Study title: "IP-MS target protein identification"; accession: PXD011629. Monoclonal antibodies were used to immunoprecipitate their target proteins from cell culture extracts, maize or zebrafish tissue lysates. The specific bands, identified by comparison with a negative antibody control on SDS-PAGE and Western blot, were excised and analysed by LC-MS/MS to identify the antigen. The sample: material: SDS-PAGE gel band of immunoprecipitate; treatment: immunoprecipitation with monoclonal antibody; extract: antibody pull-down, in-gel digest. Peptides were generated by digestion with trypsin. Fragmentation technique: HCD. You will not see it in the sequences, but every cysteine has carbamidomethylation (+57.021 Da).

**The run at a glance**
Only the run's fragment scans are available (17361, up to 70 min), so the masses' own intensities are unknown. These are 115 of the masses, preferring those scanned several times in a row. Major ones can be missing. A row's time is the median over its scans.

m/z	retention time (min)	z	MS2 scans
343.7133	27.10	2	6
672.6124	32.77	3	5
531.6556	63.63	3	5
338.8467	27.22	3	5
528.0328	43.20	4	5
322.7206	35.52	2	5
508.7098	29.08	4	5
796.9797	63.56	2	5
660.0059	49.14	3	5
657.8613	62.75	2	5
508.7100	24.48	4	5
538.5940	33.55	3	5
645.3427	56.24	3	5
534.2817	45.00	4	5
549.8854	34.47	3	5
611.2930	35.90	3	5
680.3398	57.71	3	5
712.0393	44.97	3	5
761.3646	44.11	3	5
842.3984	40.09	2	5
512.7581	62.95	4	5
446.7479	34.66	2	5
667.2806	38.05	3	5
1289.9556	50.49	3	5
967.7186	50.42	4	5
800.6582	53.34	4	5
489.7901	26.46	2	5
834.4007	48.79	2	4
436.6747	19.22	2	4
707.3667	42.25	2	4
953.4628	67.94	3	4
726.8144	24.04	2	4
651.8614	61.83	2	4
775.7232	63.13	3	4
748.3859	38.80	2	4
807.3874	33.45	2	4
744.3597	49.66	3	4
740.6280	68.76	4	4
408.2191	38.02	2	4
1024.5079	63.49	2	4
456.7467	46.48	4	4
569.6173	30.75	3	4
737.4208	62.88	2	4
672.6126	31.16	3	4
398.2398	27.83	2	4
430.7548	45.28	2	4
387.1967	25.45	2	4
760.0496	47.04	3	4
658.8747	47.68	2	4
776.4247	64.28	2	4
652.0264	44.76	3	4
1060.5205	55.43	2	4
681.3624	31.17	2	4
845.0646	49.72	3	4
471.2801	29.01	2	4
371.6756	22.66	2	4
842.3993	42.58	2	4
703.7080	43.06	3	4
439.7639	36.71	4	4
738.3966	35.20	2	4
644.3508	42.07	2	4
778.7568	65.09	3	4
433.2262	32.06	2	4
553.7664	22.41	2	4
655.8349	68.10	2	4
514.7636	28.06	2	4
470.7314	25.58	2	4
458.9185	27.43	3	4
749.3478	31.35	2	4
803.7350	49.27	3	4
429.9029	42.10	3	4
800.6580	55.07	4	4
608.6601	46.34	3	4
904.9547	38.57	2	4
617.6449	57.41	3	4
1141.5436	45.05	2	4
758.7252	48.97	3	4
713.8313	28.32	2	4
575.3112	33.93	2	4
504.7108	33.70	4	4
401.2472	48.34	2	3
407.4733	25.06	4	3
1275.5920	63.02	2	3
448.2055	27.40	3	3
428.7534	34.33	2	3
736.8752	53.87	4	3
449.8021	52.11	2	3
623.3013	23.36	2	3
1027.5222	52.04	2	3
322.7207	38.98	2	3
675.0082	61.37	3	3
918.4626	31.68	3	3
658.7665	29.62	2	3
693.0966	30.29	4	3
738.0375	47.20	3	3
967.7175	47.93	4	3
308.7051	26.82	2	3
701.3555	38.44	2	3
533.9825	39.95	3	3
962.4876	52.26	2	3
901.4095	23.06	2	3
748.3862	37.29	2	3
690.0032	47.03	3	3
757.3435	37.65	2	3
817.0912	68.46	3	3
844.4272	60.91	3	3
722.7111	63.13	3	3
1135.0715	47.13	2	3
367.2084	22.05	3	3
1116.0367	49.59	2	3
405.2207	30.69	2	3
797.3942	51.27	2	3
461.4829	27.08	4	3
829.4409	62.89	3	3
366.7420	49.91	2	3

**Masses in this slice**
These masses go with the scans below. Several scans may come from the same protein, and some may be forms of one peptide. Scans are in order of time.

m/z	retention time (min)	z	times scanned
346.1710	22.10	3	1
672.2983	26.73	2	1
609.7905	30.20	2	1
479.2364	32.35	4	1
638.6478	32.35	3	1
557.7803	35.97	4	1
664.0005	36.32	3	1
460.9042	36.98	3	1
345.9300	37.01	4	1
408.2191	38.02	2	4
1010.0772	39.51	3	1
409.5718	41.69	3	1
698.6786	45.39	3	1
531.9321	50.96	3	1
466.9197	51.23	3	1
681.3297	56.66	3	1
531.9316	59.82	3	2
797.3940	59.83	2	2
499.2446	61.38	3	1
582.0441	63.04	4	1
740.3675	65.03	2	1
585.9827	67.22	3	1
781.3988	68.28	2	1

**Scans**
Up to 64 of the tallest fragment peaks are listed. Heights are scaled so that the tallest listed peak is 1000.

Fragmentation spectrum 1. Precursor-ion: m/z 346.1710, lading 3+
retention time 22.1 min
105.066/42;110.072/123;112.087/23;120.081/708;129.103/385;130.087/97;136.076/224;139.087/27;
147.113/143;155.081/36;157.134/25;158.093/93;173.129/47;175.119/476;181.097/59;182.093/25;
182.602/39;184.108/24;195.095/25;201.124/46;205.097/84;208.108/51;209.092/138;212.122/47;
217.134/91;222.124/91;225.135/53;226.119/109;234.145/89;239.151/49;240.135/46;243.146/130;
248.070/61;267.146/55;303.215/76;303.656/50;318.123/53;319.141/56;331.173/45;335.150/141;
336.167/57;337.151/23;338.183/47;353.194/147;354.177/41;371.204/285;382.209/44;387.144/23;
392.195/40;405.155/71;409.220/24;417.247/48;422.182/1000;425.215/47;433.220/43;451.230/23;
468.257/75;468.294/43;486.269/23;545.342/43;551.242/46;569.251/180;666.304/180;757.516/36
Sequence: NKQPFSCR
Estimated confidence: near certain
Competing matches: -
What each peak is:
175.12  y_1
335.15  y_2
422.18  y_3
569.25  y_4
666.30  y_5
243.15  b_2
371.20  b_3
468.26  b_4
158.09  y_1-NH3
318.12  y_2-NH3
405.16  y_3-NH3
551.24  y_4-H2O
225.14  b_2-H2O
226.12  b_2-NH3
353.19  b_3-H2O
354.18  b_3-NH3
451.23  b_4-NH3
248.07  int SC
112.09  imm R-NH3
120.08  imm F

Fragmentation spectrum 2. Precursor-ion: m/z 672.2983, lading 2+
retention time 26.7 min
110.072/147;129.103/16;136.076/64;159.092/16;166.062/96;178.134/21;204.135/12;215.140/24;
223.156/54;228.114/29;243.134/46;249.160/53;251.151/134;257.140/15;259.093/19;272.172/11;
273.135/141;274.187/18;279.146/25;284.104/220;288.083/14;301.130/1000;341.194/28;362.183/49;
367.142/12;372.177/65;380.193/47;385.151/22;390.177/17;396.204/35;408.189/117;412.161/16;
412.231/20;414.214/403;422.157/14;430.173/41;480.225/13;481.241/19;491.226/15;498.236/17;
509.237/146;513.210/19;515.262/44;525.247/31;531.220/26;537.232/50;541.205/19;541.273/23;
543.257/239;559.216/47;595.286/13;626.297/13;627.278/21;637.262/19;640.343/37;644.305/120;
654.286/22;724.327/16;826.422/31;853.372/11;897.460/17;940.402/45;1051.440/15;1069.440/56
Sequence: QREEYESM(+15.99)QK
Estimated confidence: very likely
Competing matches: -
What each peak is:
509.24  y_4
414.21  b_3
543.26  b_4
1069.44  b_8
129.10  y_1-H2O
491.23  y_4-H2O
396.20  b_3-H2O
525.25  b_4-H2O
422.16  int EEY
136.08  imm Y

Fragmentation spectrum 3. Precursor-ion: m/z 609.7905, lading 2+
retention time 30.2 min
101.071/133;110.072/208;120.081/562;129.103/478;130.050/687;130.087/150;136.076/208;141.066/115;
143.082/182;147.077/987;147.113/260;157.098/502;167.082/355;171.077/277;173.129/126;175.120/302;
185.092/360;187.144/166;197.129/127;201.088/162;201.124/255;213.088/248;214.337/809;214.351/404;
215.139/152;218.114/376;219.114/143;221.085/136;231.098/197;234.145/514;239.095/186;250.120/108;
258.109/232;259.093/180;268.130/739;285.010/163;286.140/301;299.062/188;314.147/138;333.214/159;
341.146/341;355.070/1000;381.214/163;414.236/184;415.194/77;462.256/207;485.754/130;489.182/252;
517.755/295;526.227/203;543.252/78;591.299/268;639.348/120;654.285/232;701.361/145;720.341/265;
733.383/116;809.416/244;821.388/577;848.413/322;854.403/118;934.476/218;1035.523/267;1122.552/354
Sequence: unassigned

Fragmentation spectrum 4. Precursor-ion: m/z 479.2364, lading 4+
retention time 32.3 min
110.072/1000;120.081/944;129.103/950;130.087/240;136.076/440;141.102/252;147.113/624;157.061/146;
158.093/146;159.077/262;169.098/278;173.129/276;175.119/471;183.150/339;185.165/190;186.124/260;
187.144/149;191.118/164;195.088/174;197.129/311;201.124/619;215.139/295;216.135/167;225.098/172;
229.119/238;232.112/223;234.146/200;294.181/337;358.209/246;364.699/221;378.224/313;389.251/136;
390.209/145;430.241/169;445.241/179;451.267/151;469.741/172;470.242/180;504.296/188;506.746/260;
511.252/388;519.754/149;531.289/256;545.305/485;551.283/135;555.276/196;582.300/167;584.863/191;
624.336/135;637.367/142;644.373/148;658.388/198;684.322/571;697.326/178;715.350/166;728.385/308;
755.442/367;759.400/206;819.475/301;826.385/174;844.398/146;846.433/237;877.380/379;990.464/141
Sequence: ELSKEDLSPAFDHSPNK
Estimated confidence: very likely
Competing matches: -
What each peak is:
147.11  y_1
358.21  y_3
445.24  y_4
582.30  y_5
697.33  y_6
844.40  y_7
506.75  y_9++
129.10  y_1-H2O
130.09  y_1-NH3
826.39  y_7-H2O
684.32  b_6-H2O
215.14  a_2
110.07  imm H
120.08  imm F

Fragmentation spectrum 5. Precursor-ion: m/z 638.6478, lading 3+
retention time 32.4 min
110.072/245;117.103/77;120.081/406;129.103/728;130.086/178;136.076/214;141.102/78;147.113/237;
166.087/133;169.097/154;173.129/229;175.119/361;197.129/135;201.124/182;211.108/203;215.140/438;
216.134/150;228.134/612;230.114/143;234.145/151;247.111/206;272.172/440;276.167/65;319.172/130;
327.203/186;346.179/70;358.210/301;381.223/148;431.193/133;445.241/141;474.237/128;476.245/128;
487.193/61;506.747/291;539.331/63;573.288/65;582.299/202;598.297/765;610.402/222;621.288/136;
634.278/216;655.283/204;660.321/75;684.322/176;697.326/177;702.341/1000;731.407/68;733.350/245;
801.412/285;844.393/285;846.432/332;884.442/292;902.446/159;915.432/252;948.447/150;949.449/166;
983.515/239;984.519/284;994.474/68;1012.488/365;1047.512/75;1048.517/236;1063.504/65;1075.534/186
The same neutral mass as scan 4, in a different charge state and at about the same time. Recurring here: that scan's y_1, y_3, y_4, y_5, y_6, y_7 and y_9++.
Sequence: ELSKEDLSPAFDHSPNK
Estimated confidence: near certain
Competing matches: -
What each peak is:
147.11  y_1
358.21  y_3
445.24  y_4
582.30  y_5
697.33  y_6
844.39  y_7
915.43  y_8
1012.49  y_9
506.75  y_9++
902.45  b_8
129.10  y_1-H2O
130.09  y_1-NH3
994.47  y_9-H2O
684.32  b_6-H2O
884.44  b_8-H2O
215.14  a_2
141.10  int PA-CO
169.10  int PA
173.13  int LS-CO
201.12  int LS
216.13  int SK
431.19  int PAFD
487.19  int FDHS
655.28  int PAFDHS
110.07  imm H
120.08  imm F
Probable second peptide in the scan: VQVM(+15.99)VPEAETR, charge 2, m/z 637.82; its peaks: y_1 175.12, b_2 228.13, y_2 276.17, b_3 327.20, b_4 474.24, y_4 476.25, y_6 702.34, y_7 801.41, y_8 948.45, y_9 1047.51

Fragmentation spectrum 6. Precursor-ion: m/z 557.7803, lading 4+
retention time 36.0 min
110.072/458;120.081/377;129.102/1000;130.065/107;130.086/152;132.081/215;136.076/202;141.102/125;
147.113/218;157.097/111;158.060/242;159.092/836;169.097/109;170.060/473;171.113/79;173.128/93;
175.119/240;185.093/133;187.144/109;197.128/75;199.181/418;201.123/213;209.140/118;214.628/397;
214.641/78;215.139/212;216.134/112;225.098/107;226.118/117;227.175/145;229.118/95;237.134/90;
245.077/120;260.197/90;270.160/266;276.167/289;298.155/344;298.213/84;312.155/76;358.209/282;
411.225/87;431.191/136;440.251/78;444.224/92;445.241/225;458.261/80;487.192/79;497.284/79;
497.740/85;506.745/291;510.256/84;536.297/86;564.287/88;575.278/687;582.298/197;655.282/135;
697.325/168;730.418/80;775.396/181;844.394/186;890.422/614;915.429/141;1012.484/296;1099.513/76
Against scan 5, the neutral mass is about 314.17 Da heavier. Recurring here: that scan's y_3, y_4, y_5, y_6, y_7, y_8, y_9 and y_9++.
Sequence: WKELSKEDLSPAFDHSPNK
Estimated confidence: near certain
Competing matches: -
What each peak is:
147.11  y_1
358.21  y_3
445.24  y_4
582.30  y_5
697.33  y_6
844.39  y_7
915.43  y_8
1012.48  y_9
506.75  y_9++
1099.51  y_10
444.22  b_3
129.10  y_1-H2O
130.09  y_1-NH3
564.29  y_5-H2O
497.74  y_9-H2O++
298.16  b_2-NH3
431.19  int PAFD
458.26  int KELS
487.19  int FDHS
655.28  int PAFDHS
110.07  imm H
120.08  imm F
159.09  imm W

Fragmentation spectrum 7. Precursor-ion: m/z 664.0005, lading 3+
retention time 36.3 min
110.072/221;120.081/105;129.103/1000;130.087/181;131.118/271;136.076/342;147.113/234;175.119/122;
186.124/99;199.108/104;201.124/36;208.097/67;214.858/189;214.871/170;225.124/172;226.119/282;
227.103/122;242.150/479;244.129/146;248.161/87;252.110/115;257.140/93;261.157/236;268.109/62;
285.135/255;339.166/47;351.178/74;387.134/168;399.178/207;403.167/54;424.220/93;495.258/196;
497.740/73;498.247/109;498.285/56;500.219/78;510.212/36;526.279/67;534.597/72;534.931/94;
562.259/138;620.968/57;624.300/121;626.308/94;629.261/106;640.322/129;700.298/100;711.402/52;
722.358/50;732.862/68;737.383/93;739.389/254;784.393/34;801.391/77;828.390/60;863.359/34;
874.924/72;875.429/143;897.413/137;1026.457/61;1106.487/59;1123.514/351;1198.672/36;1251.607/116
Sequence: LQFHNVKPECLEAYNK
Estimated confidence: near certain
Competing matches: -
What each peak is:
147.11  y_1
261.16  y_2
424.22  y_3
495.26  y_4
624.30  y_5
737.38  y_6
897.41  y_7
1026.46  y_8
1123.51  y_9
562.26  y_9++
1251.61  y_10
626.31  y_10++
732.86  y_12++
801.39  y_13++
534.60  y_13+++
874.92  y_14++
242.15  b_2
526.28  b_4
640.32  b_5
739.39  b_6
129.10  y_1-H2O
130.09  y_1-NH3
244.13  y_2-NH3
1106.49  y_9-NH3
225.12  b_2-NH3
722.36  b_6-NH3
498.29  a_4
199.11  int PE-CO
227.10  int PE
252.11  int HN
257.14  int FH-CO
285.14  int FH
351.18  int HNV
387.13  int PEC
399.18  int FHN
403.17  int ECL
498.25  int FHNV
500.22  int PECL
629.26  int PECLE
700.30  int PECLEA
110.07  imm H
120.08  imm F
136.08  imm Y
534.93  y_13+++ iso1
875.43  y_14++ iso1

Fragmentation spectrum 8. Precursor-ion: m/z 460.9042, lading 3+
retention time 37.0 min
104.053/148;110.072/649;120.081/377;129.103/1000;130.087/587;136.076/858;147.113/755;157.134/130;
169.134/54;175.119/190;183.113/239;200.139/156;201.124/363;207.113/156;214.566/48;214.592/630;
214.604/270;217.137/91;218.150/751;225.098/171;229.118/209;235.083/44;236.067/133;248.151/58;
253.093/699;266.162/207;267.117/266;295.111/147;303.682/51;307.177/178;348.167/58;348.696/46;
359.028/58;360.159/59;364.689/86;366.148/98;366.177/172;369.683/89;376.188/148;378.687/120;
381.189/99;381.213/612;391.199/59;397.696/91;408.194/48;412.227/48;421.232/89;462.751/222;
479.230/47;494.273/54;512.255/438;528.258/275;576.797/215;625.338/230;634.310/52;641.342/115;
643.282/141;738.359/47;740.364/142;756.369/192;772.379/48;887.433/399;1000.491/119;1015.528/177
Sequence: LDHKFDLMYAK
Estimated confidence: likely
Competing matches: IDHKFDLMYAK, long shot
The I/L forms fit the peaks equally well.
What each peak is (top candidate):
147.11  y_1
218.15  y_2
381.21  y_3
512.26  y_4
625.34  y_5
740.36  y_6
887.43  y_7
1015.53  y_8
576.80  y_9++
634.31  y_10++
229.12  b_2
366.18  b_3
494.27  b_4
641.34  b_5
756.37  b_6
378.69  b_6++
1000.49  b_8
129.10  y_1-H2O
130.09  y_1-NH3
200.14  y_2-H2O
348.17  b_3-H2O
738.36  b_6-H2O
369.68  b_6-H2O++
201.12  a_2
225.10  int DH-CO
253.09  int DH
266.16  int HK
267.12  int MY-CO
295.11  int MY
360.16  int DLM
366.15  int MYA
376.19  int FDL
381.19  int DHK
391.20  int KFD
408.19  int LMY
479.23  int LMYA
528.26  int DHKF
104.05  imm M
110.07  imm H
120.08  imm F
136.08  imm Y

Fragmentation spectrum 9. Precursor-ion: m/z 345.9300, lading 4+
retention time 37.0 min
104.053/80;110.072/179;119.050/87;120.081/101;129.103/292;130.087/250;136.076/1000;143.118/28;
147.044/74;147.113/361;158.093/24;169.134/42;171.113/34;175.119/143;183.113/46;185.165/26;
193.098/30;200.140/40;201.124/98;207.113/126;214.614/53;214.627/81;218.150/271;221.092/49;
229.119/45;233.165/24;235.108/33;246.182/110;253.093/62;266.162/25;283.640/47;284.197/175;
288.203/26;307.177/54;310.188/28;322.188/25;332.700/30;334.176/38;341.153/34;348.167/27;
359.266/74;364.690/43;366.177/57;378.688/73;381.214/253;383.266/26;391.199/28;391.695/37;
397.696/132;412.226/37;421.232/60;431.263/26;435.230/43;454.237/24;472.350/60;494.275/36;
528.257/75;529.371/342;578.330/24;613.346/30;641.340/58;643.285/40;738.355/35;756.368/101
Sequence: LDHKFDLMYAK
Estimated confidence: likely
Competing matches: IDHKFDLMYAK, long shot
The I/L forms fit the peaks equally well.
What each peak is (top candidate):
147.11  y_1
218.15  y_2
381.21  y_3
229.12  b_2
366.18  b_3
494.28  b_4
641.34  b_5
756.37  b_6
378.69  b_6++
435.23  b_7++
129.10  y_1-H2O
130.09  y_1-NH3
200.14  y_2-H2O
348.17  b_3-H2O
738.36  b_6-H2O
201.12  a_2
613.35  a_5
207.11  int YA-CO
235.11  int YA
253.09  int DH
266.16  int HK
391.20  int KFD
528.26  int DHKF
104.05  imm M
110.07  imm H
120.08  imm F
136.08  imm Y

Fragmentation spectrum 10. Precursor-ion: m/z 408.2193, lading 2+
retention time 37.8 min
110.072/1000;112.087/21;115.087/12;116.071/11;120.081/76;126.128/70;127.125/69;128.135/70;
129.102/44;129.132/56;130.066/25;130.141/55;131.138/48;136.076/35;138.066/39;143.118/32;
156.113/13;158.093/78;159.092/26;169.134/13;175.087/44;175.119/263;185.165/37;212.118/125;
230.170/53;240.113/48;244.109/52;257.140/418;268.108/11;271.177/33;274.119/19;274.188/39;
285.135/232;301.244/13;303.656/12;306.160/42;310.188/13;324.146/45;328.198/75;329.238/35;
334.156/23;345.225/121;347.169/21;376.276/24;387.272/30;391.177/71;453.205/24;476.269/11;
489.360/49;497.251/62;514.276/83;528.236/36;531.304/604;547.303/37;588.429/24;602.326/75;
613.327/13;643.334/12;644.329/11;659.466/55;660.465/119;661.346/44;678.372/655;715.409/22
Sequence: no reliable match

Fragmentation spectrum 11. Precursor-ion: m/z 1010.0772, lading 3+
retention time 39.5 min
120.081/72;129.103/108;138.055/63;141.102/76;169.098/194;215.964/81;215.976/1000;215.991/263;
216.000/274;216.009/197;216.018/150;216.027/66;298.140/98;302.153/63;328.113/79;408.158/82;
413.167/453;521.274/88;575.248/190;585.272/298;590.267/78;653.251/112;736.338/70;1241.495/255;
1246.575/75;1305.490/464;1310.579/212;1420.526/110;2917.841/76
Sequence: not identified

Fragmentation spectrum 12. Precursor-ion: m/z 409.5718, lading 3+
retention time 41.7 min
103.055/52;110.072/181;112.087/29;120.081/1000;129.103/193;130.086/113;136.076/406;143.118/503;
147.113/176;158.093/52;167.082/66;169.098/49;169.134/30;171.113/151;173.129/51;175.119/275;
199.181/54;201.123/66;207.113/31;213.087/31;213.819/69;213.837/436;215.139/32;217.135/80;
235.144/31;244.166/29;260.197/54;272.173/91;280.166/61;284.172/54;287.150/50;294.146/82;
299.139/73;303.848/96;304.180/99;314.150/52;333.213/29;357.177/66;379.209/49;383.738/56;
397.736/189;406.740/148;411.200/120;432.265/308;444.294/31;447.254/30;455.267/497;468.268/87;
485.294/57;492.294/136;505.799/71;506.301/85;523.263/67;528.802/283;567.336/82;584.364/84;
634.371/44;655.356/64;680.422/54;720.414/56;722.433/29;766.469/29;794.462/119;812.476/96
Sequence: no reliable match

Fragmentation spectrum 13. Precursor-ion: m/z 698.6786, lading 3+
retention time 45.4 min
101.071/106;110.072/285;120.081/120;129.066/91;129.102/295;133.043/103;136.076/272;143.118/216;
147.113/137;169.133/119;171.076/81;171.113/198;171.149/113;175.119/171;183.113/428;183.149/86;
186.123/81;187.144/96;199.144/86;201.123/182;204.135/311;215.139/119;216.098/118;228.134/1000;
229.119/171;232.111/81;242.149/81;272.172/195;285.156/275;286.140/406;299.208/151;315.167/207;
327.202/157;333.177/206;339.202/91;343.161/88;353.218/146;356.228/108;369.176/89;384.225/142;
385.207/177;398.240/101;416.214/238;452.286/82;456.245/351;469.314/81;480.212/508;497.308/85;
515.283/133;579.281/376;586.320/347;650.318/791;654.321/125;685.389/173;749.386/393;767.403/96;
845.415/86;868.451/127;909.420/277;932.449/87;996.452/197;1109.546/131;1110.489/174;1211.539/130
Sequence: GAVVGIDLGTTNSCVAVM(+15.99)EGK
Estimated confidence: near certain
Competing matches: -
What each peak is:
147.11  y_1
204.14  y_2
333.18  y_3
480.21  y_4
579.28  y_5
650.32  y_6
749.39  y_7
909.42  y_8
996.45  y_9
1110.49  y_10
1211.54  y_11
129.07  b_2
228.13  b_3
327.20  b_4
384.23  b_5
497.31  b_6
129.10  y_1-H2O
186.12  y_2-H2O
315.17  y_3-H2O
416.21  y_4-CH4SO
515.28  y_5-CH4SO
586.32  y_6-CH4SO
685.39  y_7-CH4SO
845.42  y_8-CH4SO
932.45  y_9-CH4SO
101.07  a_2
299.21  a_4
356.23  a_5
469.31  a_6
143.12  int AV-CO
171.11  int AV
171.15  int VV-CO
199.14  int VV
201.12  int ID-CO
216.10  int TN
229.12  int ID
286.14  int GID
385.21  int VGID
133.04  imm C(cam)

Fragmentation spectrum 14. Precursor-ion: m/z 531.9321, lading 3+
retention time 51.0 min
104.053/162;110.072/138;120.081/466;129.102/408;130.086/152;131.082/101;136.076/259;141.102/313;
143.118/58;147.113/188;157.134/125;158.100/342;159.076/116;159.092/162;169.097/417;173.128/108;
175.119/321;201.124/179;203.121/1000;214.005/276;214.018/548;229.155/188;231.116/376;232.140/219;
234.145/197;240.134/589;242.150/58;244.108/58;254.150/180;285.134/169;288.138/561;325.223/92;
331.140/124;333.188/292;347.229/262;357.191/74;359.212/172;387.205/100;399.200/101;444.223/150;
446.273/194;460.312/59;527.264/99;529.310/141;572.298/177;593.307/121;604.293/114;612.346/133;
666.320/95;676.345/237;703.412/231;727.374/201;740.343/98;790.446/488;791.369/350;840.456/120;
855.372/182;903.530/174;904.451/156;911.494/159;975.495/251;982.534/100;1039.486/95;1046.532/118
Sequence: MVGVPAALDM(+15.99)M(+15.99)LTGR
Estimated confidence: near certain
Competing matches: -
What each peak is:
175.12  y_1
232.14  y_2
333.19  y_3
446.27  y_4
593.31  y_5
740.34  y_6
855.37  y_7
1039.49  y_9
604.29  y_11++
231.12  b_2
288.14  b_3
387.21  b_4
529.31  y_5-CH4SO
676.35  y_6-CH4SO
791.37  y_7-CH4SO
904.45  y_8-CH4SO
975.50  y_9-CH4SO
1046.53  y_10-CH4SO
572.30  y_11-CH4SO++
203.12  a_2
359.21  a_4
240.13  int PAA
254.15  int GVP
104.05  imm M
Probable second peptide in the scan: GTLSGWILSK, charge 2, m/z 531.30; its peaks: y_1 147.11, b_2 159.08, y_2 234.15, y_3 347.23, y_4 460.31, y_6 703.41, y_7 790.45, y_8 903.53

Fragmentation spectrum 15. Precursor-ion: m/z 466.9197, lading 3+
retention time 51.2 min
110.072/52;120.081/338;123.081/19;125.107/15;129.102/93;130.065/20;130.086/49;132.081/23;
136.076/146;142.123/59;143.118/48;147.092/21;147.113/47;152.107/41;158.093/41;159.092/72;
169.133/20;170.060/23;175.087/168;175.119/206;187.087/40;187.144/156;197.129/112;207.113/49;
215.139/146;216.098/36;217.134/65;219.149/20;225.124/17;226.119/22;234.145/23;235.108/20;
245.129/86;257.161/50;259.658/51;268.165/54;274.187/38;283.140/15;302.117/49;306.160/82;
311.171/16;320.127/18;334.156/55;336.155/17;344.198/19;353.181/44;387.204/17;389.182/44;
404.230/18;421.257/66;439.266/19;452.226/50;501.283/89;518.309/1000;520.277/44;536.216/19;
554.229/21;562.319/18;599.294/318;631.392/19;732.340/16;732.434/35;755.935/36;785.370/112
Sequence: LTAYAM(+15.99)TIPFVR
Estimated confidence: near certain
Competing matches: -
What each peak is:
175.12  y_1
274.19  y_2
421.26  y_3
518.31  y_4
259.66  y_4++
631.39  y_5
732.43  y_6
215.14  b_2
520.28  b_5
158.09  y_1-NH3
257.16  y_2-NH3
404.23  y_3-NH3
501.28  y_4-NH3
197.13  b_2-H2O
268.17  b_3-H2O
187.14  a_2
207.11  int AY-CO
217.13  int PF-CO
235.11  int AY
245.13  int PF
302.12  int AM(+15.99)T-H2O
320.13  int AM(+15.99)T
336.16  int TAY
344.20  int PFV
120.08  imm F
136.08  imm Y

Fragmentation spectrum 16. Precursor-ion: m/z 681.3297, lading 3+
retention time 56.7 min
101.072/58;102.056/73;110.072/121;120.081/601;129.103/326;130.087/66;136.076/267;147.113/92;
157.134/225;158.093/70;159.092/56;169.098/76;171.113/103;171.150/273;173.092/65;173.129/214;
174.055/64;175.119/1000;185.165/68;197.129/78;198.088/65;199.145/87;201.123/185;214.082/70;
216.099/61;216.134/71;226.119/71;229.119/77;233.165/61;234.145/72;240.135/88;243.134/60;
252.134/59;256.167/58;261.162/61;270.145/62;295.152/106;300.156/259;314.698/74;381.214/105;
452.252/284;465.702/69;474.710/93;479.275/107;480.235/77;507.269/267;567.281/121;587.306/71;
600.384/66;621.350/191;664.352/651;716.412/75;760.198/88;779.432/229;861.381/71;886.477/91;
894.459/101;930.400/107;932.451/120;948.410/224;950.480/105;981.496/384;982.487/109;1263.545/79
Sequence: KLSEECNSLSDVLDAFSK
Estimated confidence: near certain
Competing matches: -
What each peak is:
147.11  y_1
234.15  y_2
381.21  y_3
452.25  y_4
567.28  y_5
779.43  y_7
894.46  y_8
981.50  y_9
587.31  b_5
861.38  b_7
948.41  b_8
474.71  b_8++
1263.55  b_11
129.10  y_1-H2O
130.09  y_1-NH3
216.13  y_2-H2O
930.40  b_8-H2O
465.70  b_8-H2O++
300.16  int LDA
102.06  imm E
120.08  imm F

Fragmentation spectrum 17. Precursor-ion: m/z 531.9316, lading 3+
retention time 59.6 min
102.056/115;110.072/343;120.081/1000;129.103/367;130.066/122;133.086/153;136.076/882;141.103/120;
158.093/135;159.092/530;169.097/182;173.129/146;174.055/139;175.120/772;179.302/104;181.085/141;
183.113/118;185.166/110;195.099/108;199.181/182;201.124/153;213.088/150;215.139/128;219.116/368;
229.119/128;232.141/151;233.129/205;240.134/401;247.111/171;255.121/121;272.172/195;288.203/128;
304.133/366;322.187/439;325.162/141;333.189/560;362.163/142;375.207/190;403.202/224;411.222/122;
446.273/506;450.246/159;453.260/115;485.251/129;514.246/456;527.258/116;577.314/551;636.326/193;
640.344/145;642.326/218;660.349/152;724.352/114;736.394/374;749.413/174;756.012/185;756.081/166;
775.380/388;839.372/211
The same precursor as scan 14, but 9 min later. A modification may sit on another residue here, which would move the fragments between the two sites. The peaks in common include that scan's y_1, y_2, y_3 and y_4.
Sequence: M(+15.99)VGVPAALDM(+15.99)MLTGR
Estimated confidence: near certain
Competing matches: -
What each peak is:
175.12  y_1
232.14  y_2
333.19  y_3
446.27  y_4
577.31  y_5
724.35  y_6
839.37  y_7
247.11  b_2
304.13  b_3
403.20  b_4
642.33  b_7
158.09  y_1-NH3
660.35  y_6-CH4SO
775.38  y_7-CH4SO
183.11  b_2-CH4SO
240.13  b_3-CH4SO
219.12  a_2
375.21  a_4

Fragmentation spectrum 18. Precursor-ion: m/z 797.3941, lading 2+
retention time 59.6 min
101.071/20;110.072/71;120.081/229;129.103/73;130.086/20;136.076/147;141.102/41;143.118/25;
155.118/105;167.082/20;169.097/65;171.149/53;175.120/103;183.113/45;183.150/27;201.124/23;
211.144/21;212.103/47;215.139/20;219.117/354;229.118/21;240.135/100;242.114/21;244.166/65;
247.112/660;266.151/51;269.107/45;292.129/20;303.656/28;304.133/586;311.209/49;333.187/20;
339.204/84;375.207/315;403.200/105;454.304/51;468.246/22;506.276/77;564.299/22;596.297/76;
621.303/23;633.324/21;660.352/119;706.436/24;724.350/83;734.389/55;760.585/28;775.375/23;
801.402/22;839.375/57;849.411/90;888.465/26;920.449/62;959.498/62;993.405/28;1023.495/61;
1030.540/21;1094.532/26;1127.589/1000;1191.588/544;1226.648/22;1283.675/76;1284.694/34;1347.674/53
Sequence: M(+15.99)VGVPAALDM(+15.99)MLTGR
Estimated confidence: toss-up
Competing matches: M(+15.99)VGVPAALDMM(+15.99)LTGR, toss-up
The site of the modification is ambiguous.
What each peak is (top candidate):
175.12  y_1
333.19  y_3
724.35  y_6
839.38  y_7
1023.50  y_9
1094.53  y_10
1191.59  y_11
596.30  y_11++
1347.67  y_13
247.11  b_2
304.13  b_3
403.20  b_4
660.35  y_6-CH4SO
775.38  y_7-CH4SO
888.47  y_8-CH4SO
959.50  y_9-CH4SO
1030.54  y_10-CH4SO
1127.59  y_11-CH4SO
564.30  y_11-CH4SO++
1226.65  y_12-CH4SO
1283.68  y_13-CH4SO
183.11  b_2-CH4SO
240.14  b_3-CH4SO
339.20  b_4-CH4SO
219.12  a_2
375.21  a_4
141.10  int PA-CO
169.10  int PA
201.12  int LD-CO
215.14  int LT
229.12  int LD
468.25  int PAALD

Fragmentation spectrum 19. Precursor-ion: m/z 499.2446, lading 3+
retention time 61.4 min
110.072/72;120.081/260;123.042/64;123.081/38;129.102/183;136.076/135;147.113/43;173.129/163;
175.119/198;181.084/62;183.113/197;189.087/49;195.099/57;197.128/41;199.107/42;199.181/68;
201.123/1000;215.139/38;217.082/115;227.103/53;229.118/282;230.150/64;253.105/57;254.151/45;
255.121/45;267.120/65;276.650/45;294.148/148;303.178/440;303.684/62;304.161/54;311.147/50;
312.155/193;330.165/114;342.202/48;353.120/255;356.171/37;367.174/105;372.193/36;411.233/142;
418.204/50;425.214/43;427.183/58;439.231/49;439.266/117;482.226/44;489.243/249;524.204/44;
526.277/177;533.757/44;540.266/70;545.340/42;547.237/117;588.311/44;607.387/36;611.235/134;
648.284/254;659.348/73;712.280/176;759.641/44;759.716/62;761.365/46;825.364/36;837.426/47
Sequence: DIISELLTSDDM(+15.99)K
Estimated confidence: near certain
Competing matches: -
What each peak is:
147.11  y_1
294.15  y_2
524.20  y_4
611.24  y_5
712.28  y_6
825.36  y_7
229.12  b_2
342.20  b_3
129.10  y_1-H2O
230.15  y_2-CH4SO
547.24  y_5-CH4SO
648.28  y_6-CH4SO
761.37  y_7-CH4SO
540.27  b_5-H2O
201.12  a_2
312.16  int ISE-H2O
330.17  int ISE

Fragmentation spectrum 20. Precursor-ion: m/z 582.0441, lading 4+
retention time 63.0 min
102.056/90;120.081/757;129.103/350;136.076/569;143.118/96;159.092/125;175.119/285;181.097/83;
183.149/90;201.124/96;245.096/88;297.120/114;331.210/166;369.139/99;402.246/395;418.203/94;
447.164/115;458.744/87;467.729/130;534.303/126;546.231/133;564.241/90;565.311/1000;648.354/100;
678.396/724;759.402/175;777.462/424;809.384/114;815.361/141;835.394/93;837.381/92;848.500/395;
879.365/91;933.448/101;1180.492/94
Sequence: QGQYSPM(+15.99)AIEEQVAVIYAGVR
Estimated confidence: very likely
Competing matches: -
What each peak is:
175.12  y_1
331.21  y_3
402.25  y_4
565.31  y_5
678.40  y_6
777.46  y_7
848.50  y_8
564.24  b_5
879.37  b_8
297.12  b_3-NH3
546.23  b_5-H2O
245.10  int PM(+15.99)
102.06  imm E
136.08  imm Y

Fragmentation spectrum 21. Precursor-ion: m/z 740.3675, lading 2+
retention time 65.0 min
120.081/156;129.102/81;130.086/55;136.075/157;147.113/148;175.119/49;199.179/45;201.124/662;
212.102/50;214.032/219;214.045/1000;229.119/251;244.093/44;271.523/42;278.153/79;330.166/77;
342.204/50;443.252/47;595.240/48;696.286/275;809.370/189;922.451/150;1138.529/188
Relative to scan 19, this peptide measures about 15.99 Da lighter. Recurring here: scan 19's b_2, b_3 and y_1. Moved by the same mass: scan 19's y_2 to 278.15, y_5 to 595.24, y_6 to 696.29, y_7 to 809.37.
Sequence: DIISELLTSDDMK
Estimated confidence: near certain
Competing matches: -
What each peak is:
147.11  y_1
278.15  y_2
595.24  y_5
696.29  y_6
809.37  y_7
922.45  y_8
1138.53  y_10
229.12  b_2
342.20  b_3
129.10  y_1-H2O
130.09  y_1-NH3
201.12  a_2
330.17  int ISE
443.25  int IISE

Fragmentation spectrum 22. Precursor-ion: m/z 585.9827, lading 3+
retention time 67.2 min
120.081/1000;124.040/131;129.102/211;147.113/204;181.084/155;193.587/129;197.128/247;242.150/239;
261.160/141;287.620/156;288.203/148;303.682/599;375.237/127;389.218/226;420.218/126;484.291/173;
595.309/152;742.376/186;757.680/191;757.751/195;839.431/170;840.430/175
Sequence: QLFLITNSPFSFVDK
Estimated confidence: very likely
Competing matches: -
What each peak is:
147.11  y_1
595.31  y_5
742.38  y_6
839.43  y_7
420.22  y_7++
242.15  b_2
389.22  b_3
129.10  y_1-H2O
484.29  b_4-H2O
261.16  int LF
120.08  imm F
840.43  y_7 iso1

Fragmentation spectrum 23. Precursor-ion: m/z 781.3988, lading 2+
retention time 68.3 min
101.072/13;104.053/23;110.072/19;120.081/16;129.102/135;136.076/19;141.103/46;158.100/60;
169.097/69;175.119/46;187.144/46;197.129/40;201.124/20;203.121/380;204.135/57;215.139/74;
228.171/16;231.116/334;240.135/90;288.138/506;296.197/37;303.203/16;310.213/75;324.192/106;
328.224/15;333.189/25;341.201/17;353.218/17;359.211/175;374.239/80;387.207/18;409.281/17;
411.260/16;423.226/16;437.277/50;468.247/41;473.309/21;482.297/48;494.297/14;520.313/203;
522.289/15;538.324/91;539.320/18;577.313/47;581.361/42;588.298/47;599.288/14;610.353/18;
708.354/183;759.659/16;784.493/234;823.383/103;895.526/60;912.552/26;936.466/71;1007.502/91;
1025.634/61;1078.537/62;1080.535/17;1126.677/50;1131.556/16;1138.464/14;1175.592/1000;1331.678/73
Against scan 17, the neutral mass is about 31.99 Da lighter. Recurring here: scan 17's y_1, y_3 and y_5.
Sequence: MVGVPAALDMMLTGR
Estimated confidence: near certain
Competing matches: -
What each peak is:
175.12  y_1
333.19  y_3
577.31  y_5
708.35  y_6
823.38  y_7
936.47  y_8
1007.50  y_9
1078.54  y_10
1175.59  y_11
588.30  y_11++
1331.68  y_13
231.12  b_2
288.14  b_3
387.21  b_4
203.12  a_2
359.21  a_4
141.10  int PA-CO
169.10  int PA
187.14  int LT-CO
197.13  int VP
215.14  int LT
240.14  int PAA
353.22  int VGVP
468.25  int PAALD
599.29  int PAALDM
104.05  imm M

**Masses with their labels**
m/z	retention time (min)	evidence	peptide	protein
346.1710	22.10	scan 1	NKQPFSCR	ELOVL5
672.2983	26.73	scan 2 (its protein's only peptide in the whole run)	QREEYESM(+15.99)QK	tpra (rests on one peptide)
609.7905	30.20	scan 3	unlabelled	-
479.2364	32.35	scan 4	ELSKEDLSPAFDHSPNK	PTPN2
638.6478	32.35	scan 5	ELSKEDLSPAFDHSPNK	PTPN2
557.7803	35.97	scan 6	WKELSKEDLSPAFDHSPNK	PTPN2
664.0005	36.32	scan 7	LQFHNVKPECLEAYNK	NIPSNAP2
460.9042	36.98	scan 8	LDHKFDLMYAK (I or L uncertain)	TUBA1A (or a close relative)
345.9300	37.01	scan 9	LDHKFDLMYAK (I or L uncertain)	TUBA1A (or a close relative)
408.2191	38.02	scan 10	unlabelled	-
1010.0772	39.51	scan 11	unlabelled	-
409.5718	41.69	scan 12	unlabelled	-
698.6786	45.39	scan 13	GAVVGIDLGTTNSCVAVM(+15.99)EGK	HSPA9
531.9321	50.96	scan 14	MVGVPAALDM(+15.99)M(+15.99)LTGR	HADHA
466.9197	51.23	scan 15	LTAYAM(+15.99)TIPFVR	HADHA
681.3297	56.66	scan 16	KLSEECNSLSDVLDAFSK	FASTKD2
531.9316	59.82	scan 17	M(+15.99)VGVPAALDM(+15.99)MLTGR	HADHA
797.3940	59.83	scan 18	M(+15.99)VGVPAALDM(+15.99)MLTGR (site uncertain)	HADHA
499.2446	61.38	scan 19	DIISELLTSDDM(+15.99)K	FASTKD2
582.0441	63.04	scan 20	QGQYSPM(+15.99)AIEEQVAVIYAGVR	ATP5F1A
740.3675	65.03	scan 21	DIISELLTSDDMK	FASTKD2
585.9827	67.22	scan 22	QLFLITNSPFSFVDK	NT5DC2
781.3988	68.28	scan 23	MVGVPAALDMMLTGR	HADHA

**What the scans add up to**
- Scans 4, 5 and 6: 2 peptides of Tyrosine-protein phosphatase non-receptor type 2 (PTPN2, P17706, Homo sapiens). These scans cover residues 289-307 of its 415 residues.
- Scans 14, 15, 17, 18 and 23: 2 peptides of Trifunctional enzyme subunit alpha, mitochondrial (HADHA, P40939, Homo sapiens). These scans cover residues 191-205 and 268-279 of its 763 residues.
- Scans 16, 19 and 21: 2 peptides of FAST kinase domain-containing protein 2, mitochondrial (FASTKD2, Q9NYY8, Homo sapiens). These scans cover residues 158-175 and 523-535 of its 710 residues.